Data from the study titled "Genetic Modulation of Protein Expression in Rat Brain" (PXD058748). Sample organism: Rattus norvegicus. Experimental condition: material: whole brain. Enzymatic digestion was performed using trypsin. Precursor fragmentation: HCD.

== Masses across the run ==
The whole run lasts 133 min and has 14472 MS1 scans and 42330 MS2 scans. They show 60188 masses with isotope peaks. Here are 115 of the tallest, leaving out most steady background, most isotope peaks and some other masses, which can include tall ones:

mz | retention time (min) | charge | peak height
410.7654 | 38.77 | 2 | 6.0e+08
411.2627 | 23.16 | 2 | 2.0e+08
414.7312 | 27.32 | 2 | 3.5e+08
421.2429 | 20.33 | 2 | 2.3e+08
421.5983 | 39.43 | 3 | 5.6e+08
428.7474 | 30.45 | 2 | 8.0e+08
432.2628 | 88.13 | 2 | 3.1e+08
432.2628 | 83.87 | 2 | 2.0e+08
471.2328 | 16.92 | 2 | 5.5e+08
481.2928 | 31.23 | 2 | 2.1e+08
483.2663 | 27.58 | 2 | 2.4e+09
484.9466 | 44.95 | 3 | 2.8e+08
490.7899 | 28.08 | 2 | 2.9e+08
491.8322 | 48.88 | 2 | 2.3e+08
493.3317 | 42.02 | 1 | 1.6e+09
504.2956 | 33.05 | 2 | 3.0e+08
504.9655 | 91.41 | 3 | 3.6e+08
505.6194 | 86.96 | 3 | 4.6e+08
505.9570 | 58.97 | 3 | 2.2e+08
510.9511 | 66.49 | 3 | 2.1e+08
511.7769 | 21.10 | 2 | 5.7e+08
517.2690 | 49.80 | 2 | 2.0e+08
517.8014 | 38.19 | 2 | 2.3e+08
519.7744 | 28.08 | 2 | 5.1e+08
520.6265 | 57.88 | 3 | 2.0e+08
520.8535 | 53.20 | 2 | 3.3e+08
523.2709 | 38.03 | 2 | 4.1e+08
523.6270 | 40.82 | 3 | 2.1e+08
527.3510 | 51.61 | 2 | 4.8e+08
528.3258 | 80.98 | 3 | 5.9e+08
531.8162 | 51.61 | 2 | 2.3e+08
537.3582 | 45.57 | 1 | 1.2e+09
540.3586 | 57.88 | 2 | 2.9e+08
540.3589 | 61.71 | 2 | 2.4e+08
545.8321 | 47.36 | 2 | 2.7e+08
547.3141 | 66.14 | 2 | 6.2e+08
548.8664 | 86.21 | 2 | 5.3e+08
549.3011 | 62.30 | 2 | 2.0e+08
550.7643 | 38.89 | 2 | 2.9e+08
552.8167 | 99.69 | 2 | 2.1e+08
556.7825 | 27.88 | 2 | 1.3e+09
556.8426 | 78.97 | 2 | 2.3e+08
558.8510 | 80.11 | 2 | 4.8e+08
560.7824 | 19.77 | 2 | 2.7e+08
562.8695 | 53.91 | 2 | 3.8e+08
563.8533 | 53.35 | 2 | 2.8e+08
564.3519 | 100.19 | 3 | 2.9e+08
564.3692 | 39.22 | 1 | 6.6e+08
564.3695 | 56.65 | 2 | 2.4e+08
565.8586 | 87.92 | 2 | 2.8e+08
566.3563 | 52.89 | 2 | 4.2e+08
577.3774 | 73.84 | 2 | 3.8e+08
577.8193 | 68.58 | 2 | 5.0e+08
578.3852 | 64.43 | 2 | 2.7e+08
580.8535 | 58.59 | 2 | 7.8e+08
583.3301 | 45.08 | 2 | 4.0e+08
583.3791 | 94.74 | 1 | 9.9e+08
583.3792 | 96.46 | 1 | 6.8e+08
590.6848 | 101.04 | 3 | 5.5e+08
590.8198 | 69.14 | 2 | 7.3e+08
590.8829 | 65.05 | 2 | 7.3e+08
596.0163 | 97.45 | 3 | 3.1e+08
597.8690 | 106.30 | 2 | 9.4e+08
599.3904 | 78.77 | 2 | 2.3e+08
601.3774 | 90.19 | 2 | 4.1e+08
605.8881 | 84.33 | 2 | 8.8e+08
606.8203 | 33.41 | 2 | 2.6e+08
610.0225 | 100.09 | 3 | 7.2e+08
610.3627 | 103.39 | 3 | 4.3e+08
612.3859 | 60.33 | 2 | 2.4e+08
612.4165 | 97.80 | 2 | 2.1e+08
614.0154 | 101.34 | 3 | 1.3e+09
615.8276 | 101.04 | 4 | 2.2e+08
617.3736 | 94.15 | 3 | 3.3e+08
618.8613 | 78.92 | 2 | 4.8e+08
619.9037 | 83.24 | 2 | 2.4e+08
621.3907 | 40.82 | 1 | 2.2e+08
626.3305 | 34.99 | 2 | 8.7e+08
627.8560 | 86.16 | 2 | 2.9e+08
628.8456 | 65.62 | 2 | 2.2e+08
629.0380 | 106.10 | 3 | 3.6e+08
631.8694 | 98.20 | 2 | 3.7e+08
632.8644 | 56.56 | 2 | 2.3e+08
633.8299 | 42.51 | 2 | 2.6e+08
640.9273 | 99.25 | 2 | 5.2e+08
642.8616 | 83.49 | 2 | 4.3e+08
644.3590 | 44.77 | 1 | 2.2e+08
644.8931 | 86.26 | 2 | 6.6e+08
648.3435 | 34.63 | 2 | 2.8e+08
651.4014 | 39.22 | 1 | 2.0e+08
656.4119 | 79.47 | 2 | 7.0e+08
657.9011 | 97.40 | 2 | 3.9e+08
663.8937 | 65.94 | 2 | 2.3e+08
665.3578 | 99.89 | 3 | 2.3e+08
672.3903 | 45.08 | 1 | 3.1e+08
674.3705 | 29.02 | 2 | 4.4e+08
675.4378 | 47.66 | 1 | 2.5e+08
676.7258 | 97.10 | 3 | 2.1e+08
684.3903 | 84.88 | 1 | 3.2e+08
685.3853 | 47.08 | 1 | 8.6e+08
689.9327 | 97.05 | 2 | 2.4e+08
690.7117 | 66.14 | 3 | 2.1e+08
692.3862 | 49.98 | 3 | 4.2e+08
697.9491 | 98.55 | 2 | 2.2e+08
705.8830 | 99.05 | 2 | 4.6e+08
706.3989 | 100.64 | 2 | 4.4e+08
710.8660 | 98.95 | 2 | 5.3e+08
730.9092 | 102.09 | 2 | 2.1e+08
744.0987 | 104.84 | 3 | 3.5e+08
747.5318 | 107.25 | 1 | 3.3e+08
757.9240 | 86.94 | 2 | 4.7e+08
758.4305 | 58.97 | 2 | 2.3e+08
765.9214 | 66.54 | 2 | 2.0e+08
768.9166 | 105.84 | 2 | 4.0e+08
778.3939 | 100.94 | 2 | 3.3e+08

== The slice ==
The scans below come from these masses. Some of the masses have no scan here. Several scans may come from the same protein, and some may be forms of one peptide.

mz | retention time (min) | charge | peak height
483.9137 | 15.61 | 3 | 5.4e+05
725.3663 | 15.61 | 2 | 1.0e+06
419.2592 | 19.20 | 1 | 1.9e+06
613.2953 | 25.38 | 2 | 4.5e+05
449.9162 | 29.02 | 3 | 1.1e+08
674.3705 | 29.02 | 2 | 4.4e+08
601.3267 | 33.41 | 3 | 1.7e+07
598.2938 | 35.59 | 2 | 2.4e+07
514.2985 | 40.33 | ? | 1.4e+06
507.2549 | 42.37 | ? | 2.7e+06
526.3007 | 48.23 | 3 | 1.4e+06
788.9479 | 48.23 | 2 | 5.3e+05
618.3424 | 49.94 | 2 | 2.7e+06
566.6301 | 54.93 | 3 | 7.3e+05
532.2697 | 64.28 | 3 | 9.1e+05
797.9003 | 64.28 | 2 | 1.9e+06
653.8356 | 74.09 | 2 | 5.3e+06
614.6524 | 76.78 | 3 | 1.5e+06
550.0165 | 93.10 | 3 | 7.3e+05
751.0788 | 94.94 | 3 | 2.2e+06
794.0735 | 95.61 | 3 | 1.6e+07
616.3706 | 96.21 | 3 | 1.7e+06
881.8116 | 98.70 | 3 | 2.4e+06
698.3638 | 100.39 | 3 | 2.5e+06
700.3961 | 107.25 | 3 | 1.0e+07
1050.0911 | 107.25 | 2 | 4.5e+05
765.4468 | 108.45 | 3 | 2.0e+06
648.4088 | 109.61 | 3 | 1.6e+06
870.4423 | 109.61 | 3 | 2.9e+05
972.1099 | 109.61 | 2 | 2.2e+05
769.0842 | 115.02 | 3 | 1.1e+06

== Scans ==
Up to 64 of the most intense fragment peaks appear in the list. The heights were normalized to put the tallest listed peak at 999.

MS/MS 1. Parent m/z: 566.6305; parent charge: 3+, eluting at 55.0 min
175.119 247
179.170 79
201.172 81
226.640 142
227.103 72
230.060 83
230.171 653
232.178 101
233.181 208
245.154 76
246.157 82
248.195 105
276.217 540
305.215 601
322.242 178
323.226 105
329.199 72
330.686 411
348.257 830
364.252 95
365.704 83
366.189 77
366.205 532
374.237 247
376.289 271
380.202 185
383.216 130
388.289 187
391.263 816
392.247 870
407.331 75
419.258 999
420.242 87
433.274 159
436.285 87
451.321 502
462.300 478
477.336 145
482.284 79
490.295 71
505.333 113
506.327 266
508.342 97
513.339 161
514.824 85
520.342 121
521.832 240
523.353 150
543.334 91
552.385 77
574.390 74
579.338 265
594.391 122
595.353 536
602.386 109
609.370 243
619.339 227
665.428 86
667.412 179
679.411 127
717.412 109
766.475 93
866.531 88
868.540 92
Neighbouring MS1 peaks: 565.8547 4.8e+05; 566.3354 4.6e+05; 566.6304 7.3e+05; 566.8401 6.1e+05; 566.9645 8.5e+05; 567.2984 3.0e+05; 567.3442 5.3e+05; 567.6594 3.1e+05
Rank 1: [+304.2071]-SPIDQC[+57.0215]NPVHAR
Confidence: 90%
Peak identities: 175.119: y1; 246.157: y2; 383.216: y3; 482.284: y4; 579.338: y5; 392.247: b1; 602.386: b3; 717.412: b4; 366.189: y3-NH3; 364.252: a1; 574.390: a3; 305.215: intact tag

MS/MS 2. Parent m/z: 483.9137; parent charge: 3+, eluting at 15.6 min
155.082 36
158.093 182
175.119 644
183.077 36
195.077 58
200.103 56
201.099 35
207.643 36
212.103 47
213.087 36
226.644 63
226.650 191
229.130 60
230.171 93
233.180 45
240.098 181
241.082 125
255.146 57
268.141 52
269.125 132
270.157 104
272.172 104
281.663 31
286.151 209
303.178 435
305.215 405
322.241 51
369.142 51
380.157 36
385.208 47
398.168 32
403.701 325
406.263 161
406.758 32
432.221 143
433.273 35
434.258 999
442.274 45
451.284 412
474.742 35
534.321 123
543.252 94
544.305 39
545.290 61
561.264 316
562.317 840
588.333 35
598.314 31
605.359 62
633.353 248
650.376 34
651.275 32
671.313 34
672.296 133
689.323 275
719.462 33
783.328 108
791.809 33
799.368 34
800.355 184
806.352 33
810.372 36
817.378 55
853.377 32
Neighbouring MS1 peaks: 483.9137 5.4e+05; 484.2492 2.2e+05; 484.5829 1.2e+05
Rank 1: [+304.2071]-EQAQQEEQR
Confidence: 99%
Peak identities: 175.119: y1; 303.178: y2; 432.221: y3; 561.264: y4; 689.323: y5; 817.378: y6; 434.258: b1; 562.317: b2; 633.353: b3; 158.093: y1-NH3; 286.151: y2-NH3; 543.252: y4-H2O; 671.313: y5-H2O; 672.296: y5-NH3; 799.368: y6-H2O; 800.355: y6-NH3; 544.305: b2-H2O; 545.290: b2-NH3; 406.263: a1; 534.321: a2; 605.359: a3; 200.103: int. QA; 305.215: intact tag

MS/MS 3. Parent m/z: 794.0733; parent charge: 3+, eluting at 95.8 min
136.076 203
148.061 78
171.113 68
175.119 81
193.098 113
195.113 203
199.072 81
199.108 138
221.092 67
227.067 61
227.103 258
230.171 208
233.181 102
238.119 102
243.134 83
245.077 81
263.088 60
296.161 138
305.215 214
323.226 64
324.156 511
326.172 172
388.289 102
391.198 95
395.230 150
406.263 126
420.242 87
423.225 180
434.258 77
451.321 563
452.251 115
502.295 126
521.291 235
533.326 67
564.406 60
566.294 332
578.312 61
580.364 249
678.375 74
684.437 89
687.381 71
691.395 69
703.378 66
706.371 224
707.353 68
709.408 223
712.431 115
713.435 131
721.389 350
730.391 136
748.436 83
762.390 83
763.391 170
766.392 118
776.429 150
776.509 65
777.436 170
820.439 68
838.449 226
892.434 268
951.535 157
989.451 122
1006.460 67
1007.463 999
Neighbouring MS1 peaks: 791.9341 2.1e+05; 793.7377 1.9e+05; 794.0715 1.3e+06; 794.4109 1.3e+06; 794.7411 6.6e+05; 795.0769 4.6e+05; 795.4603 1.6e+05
Rank 1: [+304.2071]-TDGQGEDPPEVLEEEK[+304.2071]
Confidence: 99%
Peak identities: 451.321: y1; 580.364: y2; 709.408: y3; 838.449: y4; 951.535: y5; 687.381: y9 2+; 406.263: b1; 521.291: b2; 578.312: b3; 706.371: b4; 763.391: b5; 892.434: b6; 1007.463: b7; 691.395: y3-H2O; 820.439: y4-H2O; 678.375: y9-H2O 2+; 989.451: b7-H2O; 324.156: int. PPE; 326.172: int. PEV; 423.225: int. PPEV; 305.215: intact tag

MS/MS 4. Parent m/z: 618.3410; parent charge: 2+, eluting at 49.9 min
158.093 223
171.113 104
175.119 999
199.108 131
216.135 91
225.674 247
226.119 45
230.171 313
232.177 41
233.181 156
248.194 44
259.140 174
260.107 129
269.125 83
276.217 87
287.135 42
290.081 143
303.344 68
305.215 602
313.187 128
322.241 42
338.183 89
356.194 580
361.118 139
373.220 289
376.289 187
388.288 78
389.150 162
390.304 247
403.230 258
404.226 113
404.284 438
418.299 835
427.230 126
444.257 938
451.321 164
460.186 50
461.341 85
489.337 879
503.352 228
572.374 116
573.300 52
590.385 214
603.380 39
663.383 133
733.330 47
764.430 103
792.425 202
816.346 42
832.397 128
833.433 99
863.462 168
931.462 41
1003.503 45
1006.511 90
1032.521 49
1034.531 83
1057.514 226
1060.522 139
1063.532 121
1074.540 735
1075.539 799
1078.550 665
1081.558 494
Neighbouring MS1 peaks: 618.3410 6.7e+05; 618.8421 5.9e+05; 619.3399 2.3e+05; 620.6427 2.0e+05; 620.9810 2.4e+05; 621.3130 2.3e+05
Rank 1: [+304.2071]-VVC[+57.0215]EAPTR
Confidence: 99%
Peak identities: 175.119: y1; 373.220: y3; 444.257: y4; 573.300: y5; 733.330: y6; 832.397: y7; 404.284: b1; 503.352: b2; 663.383: b3; 792.425: b4; 863.462: b5; 158.093: y1-NH3; 259.140: y2-NH3; 356.194: y3-NH3; 427.230: y4-NH3; 376.289: a1; 764.430: a4; 361.118: int. C[+57.0215]EA; 389.150: int. VC[+57.0215]E; 460.186: int. VC[+57.0215]EA; 305.215: intact tag

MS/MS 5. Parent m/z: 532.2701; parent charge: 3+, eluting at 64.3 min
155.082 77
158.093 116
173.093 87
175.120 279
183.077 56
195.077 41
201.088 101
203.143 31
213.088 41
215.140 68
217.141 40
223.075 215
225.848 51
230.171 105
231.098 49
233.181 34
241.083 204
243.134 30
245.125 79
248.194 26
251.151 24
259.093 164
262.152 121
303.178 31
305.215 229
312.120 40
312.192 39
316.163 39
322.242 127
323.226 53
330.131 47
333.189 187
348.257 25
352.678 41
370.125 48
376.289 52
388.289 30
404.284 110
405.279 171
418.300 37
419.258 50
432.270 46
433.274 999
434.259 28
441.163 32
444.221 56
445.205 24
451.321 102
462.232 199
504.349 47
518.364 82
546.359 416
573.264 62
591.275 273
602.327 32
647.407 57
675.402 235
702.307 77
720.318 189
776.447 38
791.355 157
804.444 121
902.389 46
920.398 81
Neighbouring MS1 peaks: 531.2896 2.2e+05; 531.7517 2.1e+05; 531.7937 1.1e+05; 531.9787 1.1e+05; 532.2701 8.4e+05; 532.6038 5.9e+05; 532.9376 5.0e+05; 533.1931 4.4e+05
Rank 1: [+304.2071]-QLEEAEEEASR
Confidence: 99%
Peak identities: 175.120: y1; 262.152: y2; 333.189: y3; 462.232: y4; 591.275: y5; 720.318: y6; 791.355: y7; 920.398: y8; 433.274: b1; 546.359: b2; 675.402: b3; 804.444: b4; 158.093: y1-NH3; 245.125: y2-NH3; 316.163: y3-NH3; 444.221: y4-H2O; 445.205: y4-NH3; 573.264: y5-H2O; 702.307: y6-H2O; 902.389: y8-H2O; 405.279: a1; 518.364: a2; 647.407: a3; 776.447: a4; 173.093: int. EA-CO; 183.077: int. EA-H2O; 201.088: int. EA; 215.140: int. LE-CO; 231.098: int. EE-CO; 241.083: int. EE-H2O; 243.134: int. LE; 259.093: int. EE; 312.120: int. EEA-H2O; 330.131: int. EEA; 305.215: intact tag

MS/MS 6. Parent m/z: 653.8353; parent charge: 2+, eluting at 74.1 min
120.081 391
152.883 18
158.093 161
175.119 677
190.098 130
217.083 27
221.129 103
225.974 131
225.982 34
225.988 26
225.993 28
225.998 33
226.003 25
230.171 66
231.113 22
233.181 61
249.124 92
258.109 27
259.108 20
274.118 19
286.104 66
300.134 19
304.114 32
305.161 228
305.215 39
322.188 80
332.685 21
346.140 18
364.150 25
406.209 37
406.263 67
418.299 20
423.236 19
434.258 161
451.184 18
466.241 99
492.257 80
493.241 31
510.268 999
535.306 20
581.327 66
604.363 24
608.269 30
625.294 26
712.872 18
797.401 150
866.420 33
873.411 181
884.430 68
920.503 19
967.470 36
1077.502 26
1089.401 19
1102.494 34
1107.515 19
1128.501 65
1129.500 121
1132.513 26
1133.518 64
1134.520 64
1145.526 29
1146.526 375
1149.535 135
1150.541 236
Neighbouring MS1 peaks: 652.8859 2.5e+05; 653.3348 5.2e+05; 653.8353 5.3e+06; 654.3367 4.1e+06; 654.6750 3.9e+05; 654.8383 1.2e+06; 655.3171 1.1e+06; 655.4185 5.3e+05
Rank 1: [+304.2071]-EFTDSTFR
Confidence: 99%
Peak identities: 175.119: y1; 322.188: y2; 423.236: y3; 510.268: y4; 625.294: y5; 873.411: y7; 434.258: b1; 581.327: b2; 797.401: b4; 884.430: b5; 158.093: y1-NH3; 305.161: y2-NH3; 406.209: y3-NH3; 492.257: y4-H2O; 493.241: y4-NH3; 608.269: y5-NH3; 866.420: b5-H2O; 967.470: b6-H2O; 406.263: a1; 217.083: int. TD; 221.129: int. FT-CO; 231.113: int. FT-H2O; 249.124: int. FT; 286.104: int. TDS-H2O; 304.114: int. TDS; 346.140: int. FTD-H2O; 364.150: int. FTD; 451.184: int. FTDS; 120.081: imm. F; 305.215: intact tag

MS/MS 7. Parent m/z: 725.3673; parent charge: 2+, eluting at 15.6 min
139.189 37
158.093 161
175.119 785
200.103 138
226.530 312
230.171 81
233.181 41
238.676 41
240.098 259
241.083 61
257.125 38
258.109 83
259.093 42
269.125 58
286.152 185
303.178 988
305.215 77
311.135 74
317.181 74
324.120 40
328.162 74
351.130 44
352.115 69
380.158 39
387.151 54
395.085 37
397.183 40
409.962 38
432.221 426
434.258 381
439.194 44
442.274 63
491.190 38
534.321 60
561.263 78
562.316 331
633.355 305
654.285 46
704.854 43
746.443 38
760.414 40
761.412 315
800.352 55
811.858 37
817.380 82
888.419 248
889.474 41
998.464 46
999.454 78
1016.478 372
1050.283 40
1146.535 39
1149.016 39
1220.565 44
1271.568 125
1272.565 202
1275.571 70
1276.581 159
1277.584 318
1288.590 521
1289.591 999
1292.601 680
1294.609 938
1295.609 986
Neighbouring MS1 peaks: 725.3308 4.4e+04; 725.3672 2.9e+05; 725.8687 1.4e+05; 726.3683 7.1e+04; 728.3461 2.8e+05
The same neutral mass as scan 2, in a different charge state and at about the same time. The peaks in common include scan 2's b1, b2, b3, y1, y2, y3, y4 and y6.
Rank 1: [+304.2071]-EQAQQEEQR
Confidence: 99%
Peak identities: 175.119: y1; 303.178: y2; 432.221: y3; 561.263: y4; 817.380: y6; 888.419: y7; 1016.478: y8; 434.258: b1; 562.316: b2; 633.355: b3; 761.412: b4; 889.474: b5; 158.093: y1-NH3; 286.152: y2-NH3; 800.352: y6-NH3; 998.464: y8-H2O; 999.454: y8-NH3; 534.321: a2; 200.103: int. QA; 240.098: int. QE-H2O; 241.083: int. EE-H2O; 257.125: int. QQ; 258.109: int. QE; 259.093: int. EE; 328.162: int. QAQ; 387.151: int. QEE; 305.215: intact tag

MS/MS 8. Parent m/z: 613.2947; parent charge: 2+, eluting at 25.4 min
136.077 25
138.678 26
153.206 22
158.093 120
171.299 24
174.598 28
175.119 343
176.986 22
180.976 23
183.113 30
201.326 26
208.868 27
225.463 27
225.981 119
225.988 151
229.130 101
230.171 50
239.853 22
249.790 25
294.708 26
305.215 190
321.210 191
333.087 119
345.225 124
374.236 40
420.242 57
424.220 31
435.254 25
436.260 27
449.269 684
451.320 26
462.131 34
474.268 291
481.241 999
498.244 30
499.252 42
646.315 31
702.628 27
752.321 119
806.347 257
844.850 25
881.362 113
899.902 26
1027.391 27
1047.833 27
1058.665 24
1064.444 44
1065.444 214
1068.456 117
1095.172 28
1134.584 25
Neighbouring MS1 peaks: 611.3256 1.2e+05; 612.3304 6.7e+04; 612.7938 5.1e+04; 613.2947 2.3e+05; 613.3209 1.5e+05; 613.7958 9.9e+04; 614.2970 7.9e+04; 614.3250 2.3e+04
Rank 1: [+304.2071]-DC[+57.0215]GDEVAR
Confidence: 95%
Peak identities: 175.119: y1; 345.225: y3; 474.268: y4; 646.315: y6; 806.347: y7; 420.242: b1; 752.321: b4; 881.362: b5; 158.093: y1-NH3; 229.130: y2-NH3; 333.087: int. C[+57.0215]GD; 462.131: int. C[+57.0215]GDE; 305.215: intact tag

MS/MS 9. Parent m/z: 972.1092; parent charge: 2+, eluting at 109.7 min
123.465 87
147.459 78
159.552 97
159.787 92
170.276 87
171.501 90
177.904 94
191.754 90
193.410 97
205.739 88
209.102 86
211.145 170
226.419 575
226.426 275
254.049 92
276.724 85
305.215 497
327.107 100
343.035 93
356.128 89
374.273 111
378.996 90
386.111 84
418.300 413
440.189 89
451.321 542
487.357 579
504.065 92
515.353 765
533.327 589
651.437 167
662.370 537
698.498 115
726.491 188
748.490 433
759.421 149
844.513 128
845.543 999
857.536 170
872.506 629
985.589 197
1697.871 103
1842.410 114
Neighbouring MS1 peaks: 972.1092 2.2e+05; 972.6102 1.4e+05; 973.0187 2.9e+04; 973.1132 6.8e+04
Rank 1: [+304.2071]-IDEPILLPPSIK[+304.2071]
Confidence: 99%
Peak identities: 451.321: y1; 651.437: y3; 748.490: y4; 845.543: y5; 418.300: b1; 533.327: b2; 662.370: b3; 759.421: b4; 872.506: b5; 985.589: b6; 844.513: a5; 211.145: int. PI; 305.215: intact tag

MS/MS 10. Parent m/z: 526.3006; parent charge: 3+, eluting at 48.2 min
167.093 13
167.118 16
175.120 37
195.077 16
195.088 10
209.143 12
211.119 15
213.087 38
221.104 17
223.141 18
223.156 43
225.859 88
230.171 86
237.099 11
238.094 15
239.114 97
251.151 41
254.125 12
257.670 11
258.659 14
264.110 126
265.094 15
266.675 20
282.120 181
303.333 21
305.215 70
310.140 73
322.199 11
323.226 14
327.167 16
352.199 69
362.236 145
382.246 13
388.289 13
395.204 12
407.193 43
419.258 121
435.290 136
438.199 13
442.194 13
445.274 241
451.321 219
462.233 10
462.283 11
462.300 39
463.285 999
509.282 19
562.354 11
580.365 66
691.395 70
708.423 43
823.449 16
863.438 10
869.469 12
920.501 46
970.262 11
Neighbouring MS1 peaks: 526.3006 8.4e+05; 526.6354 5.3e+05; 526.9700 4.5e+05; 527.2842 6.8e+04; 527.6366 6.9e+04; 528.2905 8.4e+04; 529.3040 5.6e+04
Rank 1: [+304.2071]-GTPPPDQEK[+304.2071]
Confidence: 99%
Peak identities: 451.321: y1; 580.365: y2; 708.423: y3; 823.449: y4; 920.501: y5; 509.282: y6 2+; 362.236: b1; 463.285: b2; 869.469: b6; 562.354: y2-H2O; 691.395: y3-NH3; 445.274: b2-H2O; 435.290: a2; 213.087: int. PD; 310.140: int. PPD; 407.193: int. PPPD; 438.199: int. PPDQ; 305.215: intact tag

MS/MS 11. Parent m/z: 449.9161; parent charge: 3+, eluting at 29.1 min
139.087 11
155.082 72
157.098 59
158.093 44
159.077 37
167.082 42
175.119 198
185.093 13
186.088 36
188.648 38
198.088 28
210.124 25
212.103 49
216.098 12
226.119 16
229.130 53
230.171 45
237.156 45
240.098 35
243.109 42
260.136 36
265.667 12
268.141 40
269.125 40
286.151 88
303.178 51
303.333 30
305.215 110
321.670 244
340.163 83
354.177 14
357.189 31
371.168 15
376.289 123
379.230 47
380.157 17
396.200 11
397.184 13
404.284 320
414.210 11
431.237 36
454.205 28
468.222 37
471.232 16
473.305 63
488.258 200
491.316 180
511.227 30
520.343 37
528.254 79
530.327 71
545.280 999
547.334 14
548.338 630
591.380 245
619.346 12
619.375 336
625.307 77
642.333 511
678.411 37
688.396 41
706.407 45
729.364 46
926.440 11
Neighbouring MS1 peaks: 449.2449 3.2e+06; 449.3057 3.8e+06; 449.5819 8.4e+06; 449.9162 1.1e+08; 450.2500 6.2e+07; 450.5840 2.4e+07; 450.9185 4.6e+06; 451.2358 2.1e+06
Rank 1: [+304.2071]-VSGASPGGQQR
Confidence: 99%
Peak identities: 175.119: y1; 303.178: y2; 431.237: y3; 488.258: y4; 545.280: y5; 642.333: y6; 321.670: y6 2+; 729.364: y7; 404.284: b1; 491.316: b2; 548.338: b3; 619.375: b4; 706.407: b5; 158.093: y1-NH3; 286.151: y2-NH3; 414.210: y3-NH3; 471.232: y4-NH3; 528.254: y5-NH3; 625.307: y6-NH3; 926.440: y10-H2O; 473.305: b2-H2O; 530.327: b3-H2O; 688.396: b5-H2O; 376.289: a1; 520.343: a3; 591.380: a4; 678.411: a5; 155.082: int. PG; 157.098: int. SP-CO; 159.077: int. AS; 167.082: int. SP-H2O; 185.093: int. SP; 186.088: int. GQ; 198.088: int. SGA-H2O; 212.103: int. PGG; 216.098: int. SGA; 243.109: int. GGQ; 340.163: int. PGGQ; 371.168: int. GGQQ; 468.222: int. PGGQQ; 305.215: intact tag

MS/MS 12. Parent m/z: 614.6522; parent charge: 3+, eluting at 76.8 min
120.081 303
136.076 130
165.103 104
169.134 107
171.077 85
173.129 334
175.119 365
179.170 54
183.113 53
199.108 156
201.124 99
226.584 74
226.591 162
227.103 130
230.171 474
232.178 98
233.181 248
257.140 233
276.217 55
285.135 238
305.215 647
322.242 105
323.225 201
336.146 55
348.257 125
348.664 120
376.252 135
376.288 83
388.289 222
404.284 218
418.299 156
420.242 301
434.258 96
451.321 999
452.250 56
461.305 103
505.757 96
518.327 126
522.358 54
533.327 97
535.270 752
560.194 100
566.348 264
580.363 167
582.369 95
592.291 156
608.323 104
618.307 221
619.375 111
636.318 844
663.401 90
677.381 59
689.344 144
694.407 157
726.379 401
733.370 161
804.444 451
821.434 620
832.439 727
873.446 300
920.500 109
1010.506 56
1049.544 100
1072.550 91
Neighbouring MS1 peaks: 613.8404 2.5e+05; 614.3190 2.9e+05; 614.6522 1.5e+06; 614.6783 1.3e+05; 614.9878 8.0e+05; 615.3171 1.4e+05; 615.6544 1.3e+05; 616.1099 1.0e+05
Rank 1: [+304.2071]-DDTPVHFC[+57.0215]DK[+304.2071]
Confidence: 99%
Peak identities: 451.321: y1; 566.348: y2; 726.379: y3; 873.446: y4; 1010.506: y5; 505.757: y5 2+; 420.242: b1; 535.270: b2; 636.318: b3; 733.370: b4; 832.439: b5; 618.307: b3-H2O; 608.323: a3; 804.444: a5; 199.108: int. TP; 257.140: int. HF-CO; 285.135: int. HF; 560.194: int. HFC[+57.0215]D; 120.081: imm. F; 305.215: intact tag
Further peaks fit a co-eluting peptide: [+304.2071]-VGGTSDVEVNEK[+304.2071], 3+, precursor 614.68. Ions: 461.305: b2; 518.327: b3; 580.363: y2; 619.375: b4; 694.407: y3; 821.434: b6; 920.500: b7; 1049.544: b8

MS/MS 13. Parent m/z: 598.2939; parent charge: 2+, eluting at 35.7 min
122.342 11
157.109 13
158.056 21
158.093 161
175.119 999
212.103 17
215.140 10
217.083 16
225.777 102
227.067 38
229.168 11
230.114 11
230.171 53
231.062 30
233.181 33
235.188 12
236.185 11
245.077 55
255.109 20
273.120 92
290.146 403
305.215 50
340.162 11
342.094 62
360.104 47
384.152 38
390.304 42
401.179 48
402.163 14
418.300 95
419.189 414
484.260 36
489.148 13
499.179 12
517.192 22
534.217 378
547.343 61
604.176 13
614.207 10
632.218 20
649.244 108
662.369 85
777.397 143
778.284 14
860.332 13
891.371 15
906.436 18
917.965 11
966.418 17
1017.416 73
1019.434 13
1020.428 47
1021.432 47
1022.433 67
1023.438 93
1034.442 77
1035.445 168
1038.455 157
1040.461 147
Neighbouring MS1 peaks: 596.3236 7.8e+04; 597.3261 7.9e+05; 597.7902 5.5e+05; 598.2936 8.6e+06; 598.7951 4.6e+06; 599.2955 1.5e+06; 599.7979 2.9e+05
Rank 1: [+304.2071]-LEDDEDR
Confidence: 99%
Peak identities: 175.119: y1; 290.146: y2; 419.189: y3; 534.217: y4; 649.244: y5; 778.284: y6; 418.300: b1; 547.343: b2; 662.369: b3; 777.397: b4; 906.436: b5; 157.109: y1-H2O; 158.093: y1-NH3; 273.120: y2-NH3; 401.179: y3-H2O; 402.163: y3-NH3; 517.192: y4-NH3; 632.218: y5-NH3; 390.304: a1; 217.083: int. ED-CO; 227.067: int. ED-H2O; 231.062: int. DD; 245.077: int. ED; 342.094: int. EDD-H2O; 360.104: int. EDD; 489.148: int. EDDE; 305.215: intact tag

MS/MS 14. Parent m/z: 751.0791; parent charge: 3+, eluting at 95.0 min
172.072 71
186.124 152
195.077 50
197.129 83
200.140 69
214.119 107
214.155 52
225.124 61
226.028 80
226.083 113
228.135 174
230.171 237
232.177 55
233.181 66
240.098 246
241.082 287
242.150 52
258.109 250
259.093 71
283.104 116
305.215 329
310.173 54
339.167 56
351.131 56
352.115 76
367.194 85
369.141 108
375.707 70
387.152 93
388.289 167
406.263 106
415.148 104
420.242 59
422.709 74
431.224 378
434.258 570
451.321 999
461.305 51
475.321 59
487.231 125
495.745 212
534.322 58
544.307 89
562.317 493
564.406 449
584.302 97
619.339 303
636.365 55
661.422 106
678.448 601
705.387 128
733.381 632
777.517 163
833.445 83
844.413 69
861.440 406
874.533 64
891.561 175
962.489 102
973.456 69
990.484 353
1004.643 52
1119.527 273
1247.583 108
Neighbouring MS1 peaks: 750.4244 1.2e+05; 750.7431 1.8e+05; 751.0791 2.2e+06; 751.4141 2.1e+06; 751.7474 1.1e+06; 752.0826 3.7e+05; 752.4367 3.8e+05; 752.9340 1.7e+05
Rank 1: [+304.2071]-EQGNQEEQLNVNLK[+304.2071]
Confidence: 99%
Peak identities: 451.321: y1; 564.406: y2; 678.448: y3; 777.517: y4; 891.561: y5; 1004.643: y6; 434.258: b1; 562.317: b2; 619.339: b3; 733.381: b4; 861.440: b5; 990.484: b6; 1119.527: b7; 1247.583: b8; 661.422: y3-NH3; 874.533: y5-NH3; 544.307: b2-H2O; 844.413: b5-NH3; 973.456: b6-NH3; 406.263: a1; 534.322: a2; 705.387: a4; 833.445: a5; 962.489: a6; 172.072: int. GN; 186.124: int. NV-CO; 200.140: int. LN-CO; 214.119: int. NV; 214.155: int. QL-CO; 228.135: int. LN; 240.098: int. QE-H2O; 241.082: int. EE-H2O; 242.150: int. QL; 258.109: int. QE; 259.093: int. EE; 369.141: int. QEE-H2O; 387.152: int. QEE; 305.215: intact tag

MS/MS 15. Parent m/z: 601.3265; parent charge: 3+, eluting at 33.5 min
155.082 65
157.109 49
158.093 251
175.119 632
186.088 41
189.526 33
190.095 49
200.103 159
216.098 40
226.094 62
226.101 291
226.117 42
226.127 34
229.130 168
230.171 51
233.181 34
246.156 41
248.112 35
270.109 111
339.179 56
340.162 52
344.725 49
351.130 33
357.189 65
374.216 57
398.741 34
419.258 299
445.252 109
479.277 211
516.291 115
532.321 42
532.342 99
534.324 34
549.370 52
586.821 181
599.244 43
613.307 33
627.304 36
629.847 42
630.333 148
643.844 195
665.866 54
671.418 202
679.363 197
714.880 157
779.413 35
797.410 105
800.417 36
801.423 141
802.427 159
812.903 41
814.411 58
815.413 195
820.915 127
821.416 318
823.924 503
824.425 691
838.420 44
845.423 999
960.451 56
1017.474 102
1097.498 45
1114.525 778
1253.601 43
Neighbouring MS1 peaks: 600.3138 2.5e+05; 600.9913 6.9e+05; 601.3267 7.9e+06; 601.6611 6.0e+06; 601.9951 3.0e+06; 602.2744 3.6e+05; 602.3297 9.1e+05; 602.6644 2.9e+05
Rank 1: [+304.2071]-NLRPGDSQNAAQAR
Confidence: 99%
Peak identities: 175.119: y1; 246.156: y2; 374.216: y3; 445.252: y4; 516.291: y5; 630.333: y6; 845.423: y8; 960.451: y9; 1017.474: y10; 1114.525: y11; 419.258: b1; 532.342: b2; 344.725: b3 2+; 479.277: b6 2+; 586.821: b8 2+; 643.844: b9 2+; 679.363: b10 2+; 714.880: b11 2+; 157.109: y1-H2O; 158.093: y1-NH3; 229.130: y2-NH3; 357.189: y3-NH3; 613.307: y6-NH3; 1097.498: y11-NH3; 1253.601: y12-NH3; 627.304: y12-NH3 2+; 671.418: b3-NH3; 155.082: int. PG; 186.088: int. NA; 200.103: int. AQ; 216.098: int. SQ; 270.109: int. PGD; 599.244: int. PGDSQN

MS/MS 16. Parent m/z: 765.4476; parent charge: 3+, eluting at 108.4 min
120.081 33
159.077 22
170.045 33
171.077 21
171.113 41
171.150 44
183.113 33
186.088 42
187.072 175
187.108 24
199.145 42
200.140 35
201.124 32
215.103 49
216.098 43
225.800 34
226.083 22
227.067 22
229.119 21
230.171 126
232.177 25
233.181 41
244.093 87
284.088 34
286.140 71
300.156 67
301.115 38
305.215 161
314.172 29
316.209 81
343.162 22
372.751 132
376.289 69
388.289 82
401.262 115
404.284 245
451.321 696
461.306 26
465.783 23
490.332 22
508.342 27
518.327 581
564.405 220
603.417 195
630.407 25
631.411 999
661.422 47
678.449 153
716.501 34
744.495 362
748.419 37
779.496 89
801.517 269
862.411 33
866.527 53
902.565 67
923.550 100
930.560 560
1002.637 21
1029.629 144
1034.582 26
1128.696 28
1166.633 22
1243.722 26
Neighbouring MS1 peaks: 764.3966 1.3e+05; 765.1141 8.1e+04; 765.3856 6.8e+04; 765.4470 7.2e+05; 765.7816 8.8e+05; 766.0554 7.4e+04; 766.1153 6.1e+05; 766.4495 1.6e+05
Rank 1: [+304.2071]-VNIIGEVVDQGSTNLK[+304.2071]
Confidence: 99%
Peak identities: 451.321: y1; 564.405: y2; 678.449: y3; 779.496: y4; 866.527: y5; 923.550: y6; 1166.633: y8; 404.284: b1; 518.327: b2; 631.411: b3; 744.495: b4; 801.517: b5; 930.560: b6; 1029.629: b7; 1128.696: b8; 1243.722: b9; 661.422: y3-NH3; 1034.582: y7-NH3; 376.289: a1; 490.332: a2; 603.417: a3; 716.501: a4; 902.565: a6; 159.077: int. GE-CO; 171.113: int. IG; 171.150: int. VV-CO; 186.088: int. QG; 187.072: int. GE; 187.108: int. VD-CO; 199.145: int. VV; 201.124: int. EV-CO; 215.103: int. VD; 216.098: int. TN; 229.119: int. EV; 244.093: int. DQ; 286.140: int. GEV; 300.156: int. IGE; 301.115: int. DQG; 314.172: int. VVD; 343.162: int. VDQ; 305.215: intact tag

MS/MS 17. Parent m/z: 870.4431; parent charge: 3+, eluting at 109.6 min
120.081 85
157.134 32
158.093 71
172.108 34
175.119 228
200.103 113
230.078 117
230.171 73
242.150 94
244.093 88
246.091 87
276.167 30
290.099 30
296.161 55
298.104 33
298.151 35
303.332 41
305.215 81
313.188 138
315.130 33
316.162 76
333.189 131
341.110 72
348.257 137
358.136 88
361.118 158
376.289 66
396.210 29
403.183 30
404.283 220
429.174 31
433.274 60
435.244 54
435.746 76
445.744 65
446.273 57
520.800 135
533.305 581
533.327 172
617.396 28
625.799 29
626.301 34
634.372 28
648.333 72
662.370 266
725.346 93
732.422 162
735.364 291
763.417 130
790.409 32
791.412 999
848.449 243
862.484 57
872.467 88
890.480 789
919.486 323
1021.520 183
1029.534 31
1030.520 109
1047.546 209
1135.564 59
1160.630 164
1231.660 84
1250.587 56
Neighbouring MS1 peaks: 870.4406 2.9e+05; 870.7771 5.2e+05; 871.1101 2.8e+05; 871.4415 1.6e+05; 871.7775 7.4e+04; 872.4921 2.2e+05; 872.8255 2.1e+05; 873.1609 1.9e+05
Rank 1: [+304.2071]-VEEEVMNDQALQALSDSLGTR
Confidence: 99%
Peak identities: 175.119: y1; 276.167: y2; 333.189: y3; 446.273: y4; 533.305: y5; 648.333: y6; 735.364: y7; 848.449: y8; 919.486: y9; 1047.546: y10; 1160.630: y11; 1231.660: y12; 404.283: b1; 533.327: b2; 662.370: b3; 791.412: b4; 890.480: b5; 1021.520: b6; 1135.564: b7; 1250.587: b8; 158.093: y1-NH3; 316.162: y3-NH3; 1029.534: y10-H2O; 1030.520: y10-NH3; 872.467: b5-H2O; 376.289: a1; 634.372: a3; 763.417: a4; 862.484: a5; 172.108: int. QA-CO; 200.103: int. QA; 230.078: int. ND; 242.150: int. LQ; 244.093: int. DQ; 246.091: int. MN; 290.099: int. SDS; 313.188: int. QAL; 315.130: int. DQA; 358.136: int. NDQ; 361.118: int. MND; 403.183: int. LSDS; 429.174: int. NDQA; 305.215: intact tag

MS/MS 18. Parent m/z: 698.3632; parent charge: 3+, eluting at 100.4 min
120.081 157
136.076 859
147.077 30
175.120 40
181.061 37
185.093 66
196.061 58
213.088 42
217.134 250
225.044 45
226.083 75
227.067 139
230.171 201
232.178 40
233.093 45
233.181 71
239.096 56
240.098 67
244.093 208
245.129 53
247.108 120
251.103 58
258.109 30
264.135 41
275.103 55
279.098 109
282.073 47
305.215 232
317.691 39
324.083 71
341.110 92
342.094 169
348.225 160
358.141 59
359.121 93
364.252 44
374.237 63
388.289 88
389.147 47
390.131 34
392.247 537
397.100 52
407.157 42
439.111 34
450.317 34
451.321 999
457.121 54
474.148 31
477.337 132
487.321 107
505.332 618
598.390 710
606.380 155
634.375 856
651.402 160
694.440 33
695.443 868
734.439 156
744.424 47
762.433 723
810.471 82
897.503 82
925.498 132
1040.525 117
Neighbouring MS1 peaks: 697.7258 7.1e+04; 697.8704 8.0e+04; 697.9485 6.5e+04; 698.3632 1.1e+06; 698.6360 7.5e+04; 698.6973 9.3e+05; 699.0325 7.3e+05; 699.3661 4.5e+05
Rank 1: [+304.2071]-SLEQYDQDDPFK[+304.2071]
Confidence: 99%
Peak identities: 451.321: y1; 598.390: y2; 695.443: y3; 348.225: y3 2+; 810.471: y4; 392.247: b1; 505.332: b2; 634.375: b3; 762.433: b4; 925.498: b5; 1040.525: b6; 487.321: b2-H2O; 744.424: b4-H2O; 364.252: a1; 477.337: a2; 606.380: a3; 734.439: a4; 897.503: a5; 185.093: int. DP-CO; 213.088: int. DP; 217.134: int. PF-CO; 240.098: int. EQ-H2O; 244.093: int. DQ; 245.129: int. PF; 251.103: int. YD-CO; 258.109: int. EQ; 279.098: int. YD; 359.121: int. DQD; 407.157: int. QYD; 474.148: int. DQDD; 120.081: imm. F; 136.076: imm. Y; 305.215: intact tag

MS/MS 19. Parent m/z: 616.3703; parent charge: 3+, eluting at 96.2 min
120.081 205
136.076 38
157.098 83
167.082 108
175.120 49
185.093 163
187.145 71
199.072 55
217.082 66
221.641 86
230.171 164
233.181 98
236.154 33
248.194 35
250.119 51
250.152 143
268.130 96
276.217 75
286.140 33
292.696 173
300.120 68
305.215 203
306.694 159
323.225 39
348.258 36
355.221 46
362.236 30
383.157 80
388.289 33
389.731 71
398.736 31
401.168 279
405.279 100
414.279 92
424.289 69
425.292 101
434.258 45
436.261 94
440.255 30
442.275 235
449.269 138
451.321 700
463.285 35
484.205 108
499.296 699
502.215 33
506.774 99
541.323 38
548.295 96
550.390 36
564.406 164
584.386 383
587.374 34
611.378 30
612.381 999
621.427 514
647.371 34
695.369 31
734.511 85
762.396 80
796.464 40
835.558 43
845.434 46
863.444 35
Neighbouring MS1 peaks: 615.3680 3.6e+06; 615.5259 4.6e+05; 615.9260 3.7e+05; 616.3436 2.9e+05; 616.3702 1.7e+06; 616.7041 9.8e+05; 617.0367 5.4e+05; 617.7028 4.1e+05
Rank 1: [+304.2071]-HGLPSTDTLGLK[+304.2071]
Confidence: 99%
Peak identities: 451.321: y1; 564.406: y2; 621.427: y3; 734.511: y4; 835.558: y5; 442.275: b1; 221.641: b1 2+; 499.296: b2; 250.152: b2 2+; 612.381: b3; 306.694: b3 2+; 355.221: b4 2+; 796.464: b5; 398.736: b5 2+; 506.774: b7 2+; 389.731: b5-H2O 2+; 440.255: b6-H2O 2+; 548.295: b8-H2O 2+; 414.279: a1; 584.386: a3; 157.098: int. PS-CO; 167.082: int. PS-H2O; 185.093: int. PS; 199.072: int. TD-H2O; 217.082: int. TD; 268.130: int. PST-H2O; 286.140: int. PST; 401.168: int. PSTD; 502.215: int. PSTDT; 305.215: intact tag

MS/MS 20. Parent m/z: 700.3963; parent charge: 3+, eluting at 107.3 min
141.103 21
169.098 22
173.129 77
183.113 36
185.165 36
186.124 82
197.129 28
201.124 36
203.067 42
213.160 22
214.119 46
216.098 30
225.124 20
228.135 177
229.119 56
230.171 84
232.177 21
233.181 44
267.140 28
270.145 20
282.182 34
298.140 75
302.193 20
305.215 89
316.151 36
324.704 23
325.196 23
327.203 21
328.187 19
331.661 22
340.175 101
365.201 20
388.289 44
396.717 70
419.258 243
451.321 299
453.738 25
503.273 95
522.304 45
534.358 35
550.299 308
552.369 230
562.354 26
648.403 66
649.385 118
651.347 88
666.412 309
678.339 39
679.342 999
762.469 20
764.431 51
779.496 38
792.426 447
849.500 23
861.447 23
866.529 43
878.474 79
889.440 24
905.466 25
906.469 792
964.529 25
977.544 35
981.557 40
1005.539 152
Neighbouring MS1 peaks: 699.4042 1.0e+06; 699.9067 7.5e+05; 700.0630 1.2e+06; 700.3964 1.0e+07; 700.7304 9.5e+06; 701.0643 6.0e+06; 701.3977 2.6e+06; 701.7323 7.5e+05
Rank 1: [+304.2071]-NMELNVLDSLNTK[+304.2071]
Confidence: 99%
Peak identities: 451.321: y1; 552.369: y2; 666.412: y3; 779.496: y4; 866.529: y5; 981.557: y6; 419.258: b1; 550.299: b2; 679.342: b3; 792.426: b4; 906.469: b5; 1005.539: b6; 534.358: y2-H2O; 648.403: y3-H2O; 649.385: y3-NH3; 324.704: y3-H2O 2+; 325.196: y3-NH3 2+; 762.469: y4-NH3; 849.500: y5-NH3; 964.529: y6-NH3; 889.440: b5-NH3; 522.304: a2; 651.347: a3; 764.431: a4; 878.474: a5; 977.544: a6; 173.129: int. SL-CO; 183.113: int. SL-H2O; 185.165: int. VL-CO; 186.124: int. NV-CO; 201.124: int. SL; 203.067: int. DS; 213.160: int. VL; 214.119: int. NV; 216.098: int. NT; 228.135: int. LN; 229.119: int. LD; 298.140: int. LDS-H2O; 316.151: int. LDS; 327.203: int. LNV; 328.187: int. VLD; 305.215: intact tag

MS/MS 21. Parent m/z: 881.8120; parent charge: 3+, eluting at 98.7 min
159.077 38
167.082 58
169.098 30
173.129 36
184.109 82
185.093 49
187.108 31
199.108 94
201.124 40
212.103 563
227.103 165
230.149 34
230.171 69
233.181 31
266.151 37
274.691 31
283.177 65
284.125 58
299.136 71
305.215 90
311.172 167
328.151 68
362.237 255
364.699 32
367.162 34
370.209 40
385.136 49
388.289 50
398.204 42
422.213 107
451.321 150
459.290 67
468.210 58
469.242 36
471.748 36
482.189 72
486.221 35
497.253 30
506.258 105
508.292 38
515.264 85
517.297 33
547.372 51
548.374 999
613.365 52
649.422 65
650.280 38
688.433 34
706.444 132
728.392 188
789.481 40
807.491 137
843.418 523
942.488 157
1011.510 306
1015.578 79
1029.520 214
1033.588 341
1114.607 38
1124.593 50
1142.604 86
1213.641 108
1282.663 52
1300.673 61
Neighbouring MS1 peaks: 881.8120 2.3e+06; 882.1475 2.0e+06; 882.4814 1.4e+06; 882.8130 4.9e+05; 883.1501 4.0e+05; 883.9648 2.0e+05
Rank 1: [+304.2071]-GPPGDDVSIASPNVPETGTPK[+304.2071]
Confidence: 99%
Peak identities: 451.321: y1; 548.374: y2; 274.691: y2 2+; 649.422: y3; 706.444: y4; 807.491: y5; 1033.588: y7; 517.297: y7 2+; 362.237: b1; 459.290: b2; 613.365: b4; 728.392: b5; 843.418: b6; 942.488: b7; 1029.520: b8; 1142.604: b9; 1213.641: b10; 1300.673: b11; 688.433: y4-H2O; 789.481: y5-H2O; 1015.578: y7-H2O; 508.292: y7-H2O 2+; 1011.510: b8-H2O; 1124.593: b9-H2O; 1282.663: b11-H2O; 1114.607: a9; 159.077: int. AS; 167.082: int. SP-H2O; 169.098: int. VS-H2O; 173.129: int. SI-CO; 184.109: int. PN-CO; 185.093: int. SP; 187.108: int. VS; 199.108: int. TP; 201.124: int. SI; 212.103: int. PN; 227.103: int. PE; 299.136: int. SPN; 311.172: int. PNV; 328.151: int. PET; 367.162: int. PPGD; 385.136: int. PGDD; 398.204: int. SPNV; 482.189: int. PPGDD; 486.221: int. PETGT; 305.215: intact tag

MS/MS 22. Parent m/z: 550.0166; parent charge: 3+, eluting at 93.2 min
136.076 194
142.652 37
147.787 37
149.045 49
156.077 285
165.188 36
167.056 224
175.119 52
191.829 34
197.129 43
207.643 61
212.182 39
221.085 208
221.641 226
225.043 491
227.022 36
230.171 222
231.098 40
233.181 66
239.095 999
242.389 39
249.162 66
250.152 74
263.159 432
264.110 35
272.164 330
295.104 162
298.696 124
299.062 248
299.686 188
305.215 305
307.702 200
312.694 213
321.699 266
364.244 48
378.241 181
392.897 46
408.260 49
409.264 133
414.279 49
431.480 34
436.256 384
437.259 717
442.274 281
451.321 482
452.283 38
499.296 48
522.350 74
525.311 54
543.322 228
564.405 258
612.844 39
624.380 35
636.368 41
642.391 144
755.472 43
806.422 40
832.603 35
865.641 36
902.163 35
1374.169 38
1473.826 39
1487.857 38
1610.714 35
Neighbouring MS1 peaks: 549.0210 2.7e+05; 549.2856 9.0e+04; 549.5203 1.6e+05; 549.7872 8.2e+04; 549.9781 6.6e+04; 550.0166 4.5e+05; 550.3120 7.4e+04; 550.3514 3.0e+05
Rank 1: [+304.2071]-HTVLVTELK[+304.2071]
Confidence: 99%
Peak identities: 451.321: y1; 564.405: y2; 442.274: b1; 221.641: b1 2+; 543.322: b2; 272.164: b2 2+; 642.391: b3; 321.699: b3 2+; 755.472: b4; 378.241: b4 2+; 525.311: b2-H2O; 263.159: b2-H2O 2+; 624.380: b3-H2O; 312.694: b3-H2O 2+; 414.279: a1; 305.215: intact tag

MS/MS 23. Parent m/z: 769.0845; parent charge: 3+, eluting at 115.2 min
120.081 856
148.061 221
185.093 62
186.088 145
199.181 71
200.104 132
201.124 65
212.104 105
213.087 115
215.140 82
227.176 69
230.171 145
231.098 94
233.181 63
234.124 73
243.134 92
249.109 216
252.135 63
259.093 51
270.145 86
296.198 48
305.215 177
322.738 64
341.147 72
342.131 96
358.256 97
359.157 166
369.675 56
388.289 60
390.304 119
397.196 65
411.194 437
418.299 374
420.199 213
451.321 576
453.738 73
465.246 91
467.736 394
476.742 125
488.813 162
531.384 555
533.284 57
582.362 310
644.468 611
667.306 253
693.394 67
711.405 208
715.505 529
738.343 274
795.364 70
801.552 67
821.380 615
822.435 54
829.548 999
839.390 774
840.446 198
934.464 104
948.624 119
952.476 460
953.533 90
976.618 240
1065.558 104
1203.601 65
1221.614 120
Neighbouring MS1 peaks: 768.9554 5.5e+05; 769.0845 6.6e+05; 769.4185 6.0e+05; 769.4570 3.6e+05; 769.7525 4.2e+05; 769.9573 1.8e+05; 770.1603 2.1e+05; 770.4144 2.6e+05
Rank 1: [+304.2071]-C[+57.0215]SDATLLSSLLEEMK[+304.2071]
Confidence: 99%
Peak identities: 451.321: y1; 582.362: y2; 711.405: y3; 840.446: y4; 953.533: y5; 465.246: b1; 667.306: b3; 738.343: b4; 839.390: b5; 952.476: b6; 1065.558: b7; 693.394: y3-H2O; 822.435: y4-H2O; 821.380: b5-H2O; 934.464: b6-H2O; 1221.614: b9-H2O; 305.215: intact tag

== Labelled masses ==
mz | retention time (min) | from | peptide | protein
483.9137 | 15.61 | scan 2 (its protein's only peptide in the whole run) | [+304.2071]-EQAQQEEQR | Tfeb (rests on one peptide)
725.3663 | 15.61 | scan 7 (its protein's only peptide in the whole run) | [+304.2071]-EQAQQEEQR | Tfeb (rests on one peptide)
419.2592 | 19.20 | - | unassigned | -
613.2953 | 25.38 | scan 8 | [+304.2071]-DC[+57.0215]GDEVAR | Mtarc2
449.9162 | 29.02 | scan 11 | [+304.2071]-VSGASPGGQQR | Syn1
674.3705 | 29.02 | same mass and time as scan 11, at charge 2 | [+304.2071]-VSGASPGGQQR | Syn1
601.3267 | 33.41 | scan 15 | [+304.2071]-NLRPGDSQNAAQAR | Irgq
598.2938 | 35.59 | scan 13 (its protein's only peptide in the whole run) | [+304.2071]-LEDDEDR | Madd (rests on one peptide)
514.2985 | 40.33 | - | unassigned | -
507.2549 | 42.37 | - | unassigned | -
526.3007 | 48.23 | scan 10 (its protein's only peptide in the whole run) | [+304.2071]-GTPPPDQEK[+304.2071] | Lactb (rests on one peptide)
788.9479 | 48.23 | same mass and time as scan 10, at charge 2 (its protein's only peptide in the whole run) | [+304.2071]-GTPPPDQEK[+304.2071] | Lactb (rests on one peptide)
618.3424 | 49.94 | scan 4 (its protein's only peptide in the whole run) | [+304.2071]-VVC[+57.0215]EAPTR | Slitrk1 (rests on one peptide)
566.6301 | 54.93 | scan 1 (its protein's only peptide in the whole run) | [+304.2071]-SPIDQC[+57.0215]NPVHAR | Cnih3 (rests on one peptide)
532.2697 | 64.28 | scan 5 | [+304.2071]-QLEEAEEEASR | Myh14
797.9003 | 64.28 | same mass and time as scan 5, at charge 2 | [+304.2071]-QLEEAEEEASR | Myh14
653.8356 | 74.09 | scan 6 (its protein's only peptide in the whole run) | [+304.2071]-EFTDSTFR | Cp (rests on one peptide)
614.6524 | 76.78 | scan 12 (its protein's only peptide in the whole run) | [+304.2071]-DDTPVHFC[+57.0215]DK[+304.2071] | Cbll1 (rests on one peptide)
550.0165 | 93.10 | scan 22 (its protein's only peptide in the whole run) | [+304.2071]-HTVLVTELK[+304.2071] | Jakmip2 (rests on one peptide)
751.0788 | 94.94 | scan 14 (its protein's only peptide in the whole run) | [+304.2071]-EQGNQEEQLNVNLK[+304.2071] | Bcam (rests on one peptide)
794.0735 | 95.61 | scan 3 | [+304.2071]-TDGQGEDPPEVLEEEK[+304.2071] | Irgq
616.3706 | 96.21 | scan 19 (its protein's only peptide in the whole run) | [+304.2071]-HGLPSTDTLGLK[+304.2071] | Slc12a4 (rests on one peptide)
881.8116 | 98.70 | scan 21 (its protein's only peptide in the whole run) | [+304.2071]-GPPGDDVSIASPNVPETGTPK[+304.2071] | Hbs1l (rests on one peptide)
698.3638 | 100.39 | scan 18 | [+304.2071]-SLEQYDQDDPFK[+304.2071] | Eps15l1
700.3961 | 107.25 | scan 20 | [+304.2071]-NMELNVLDSLNTK[+304.2071] | Ap3d1
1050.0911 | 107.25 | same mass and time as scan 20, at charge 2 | [+304.2071]-NMELNVLDSLNTK[+304.2071] | Ap3d1
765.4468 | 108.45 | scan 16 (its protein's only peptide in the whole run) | [+304.2071]-VNIIGEVVDQGSTNLK[+304.2071] | Add3 (rests on one peptide)
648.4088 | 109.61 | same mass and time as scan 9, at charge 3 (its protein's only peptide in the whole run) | [+304.2071]-IDEPILLPPSIK[+304.2071] | Ppm1k (rests on one peptide)
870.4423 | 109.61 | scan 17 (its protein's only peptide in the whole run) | [+304.2071]-VEEEVMNDQALQALSDSLGTR | Cast (rests on one peptide)
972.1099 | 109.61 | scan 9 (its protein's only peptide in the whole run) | [+304.2071]-IDEPILLPPSIK[+304.2071] | Ppm1k (rests on one peptide)
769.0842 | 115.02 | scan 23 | [+304.2071]-C[+57.0215]SDATLLSSLLEEMK[+304.2071] | Ap3d1

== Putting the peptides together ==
- Scans 3 and 15: 2 peptides of Immunity-related GTPase Q (Irgq, A0ABK0M2S5). These scans cover residues 235-248 and 449-464 of its 703 residues.
- Scans 20 and 23: 2 peptides of AP-3 complex subunit delta-1 (Ap3d1, F7F0K5). These scans cover residues 1014-1026 and 1184-1198 of its 1204 residues.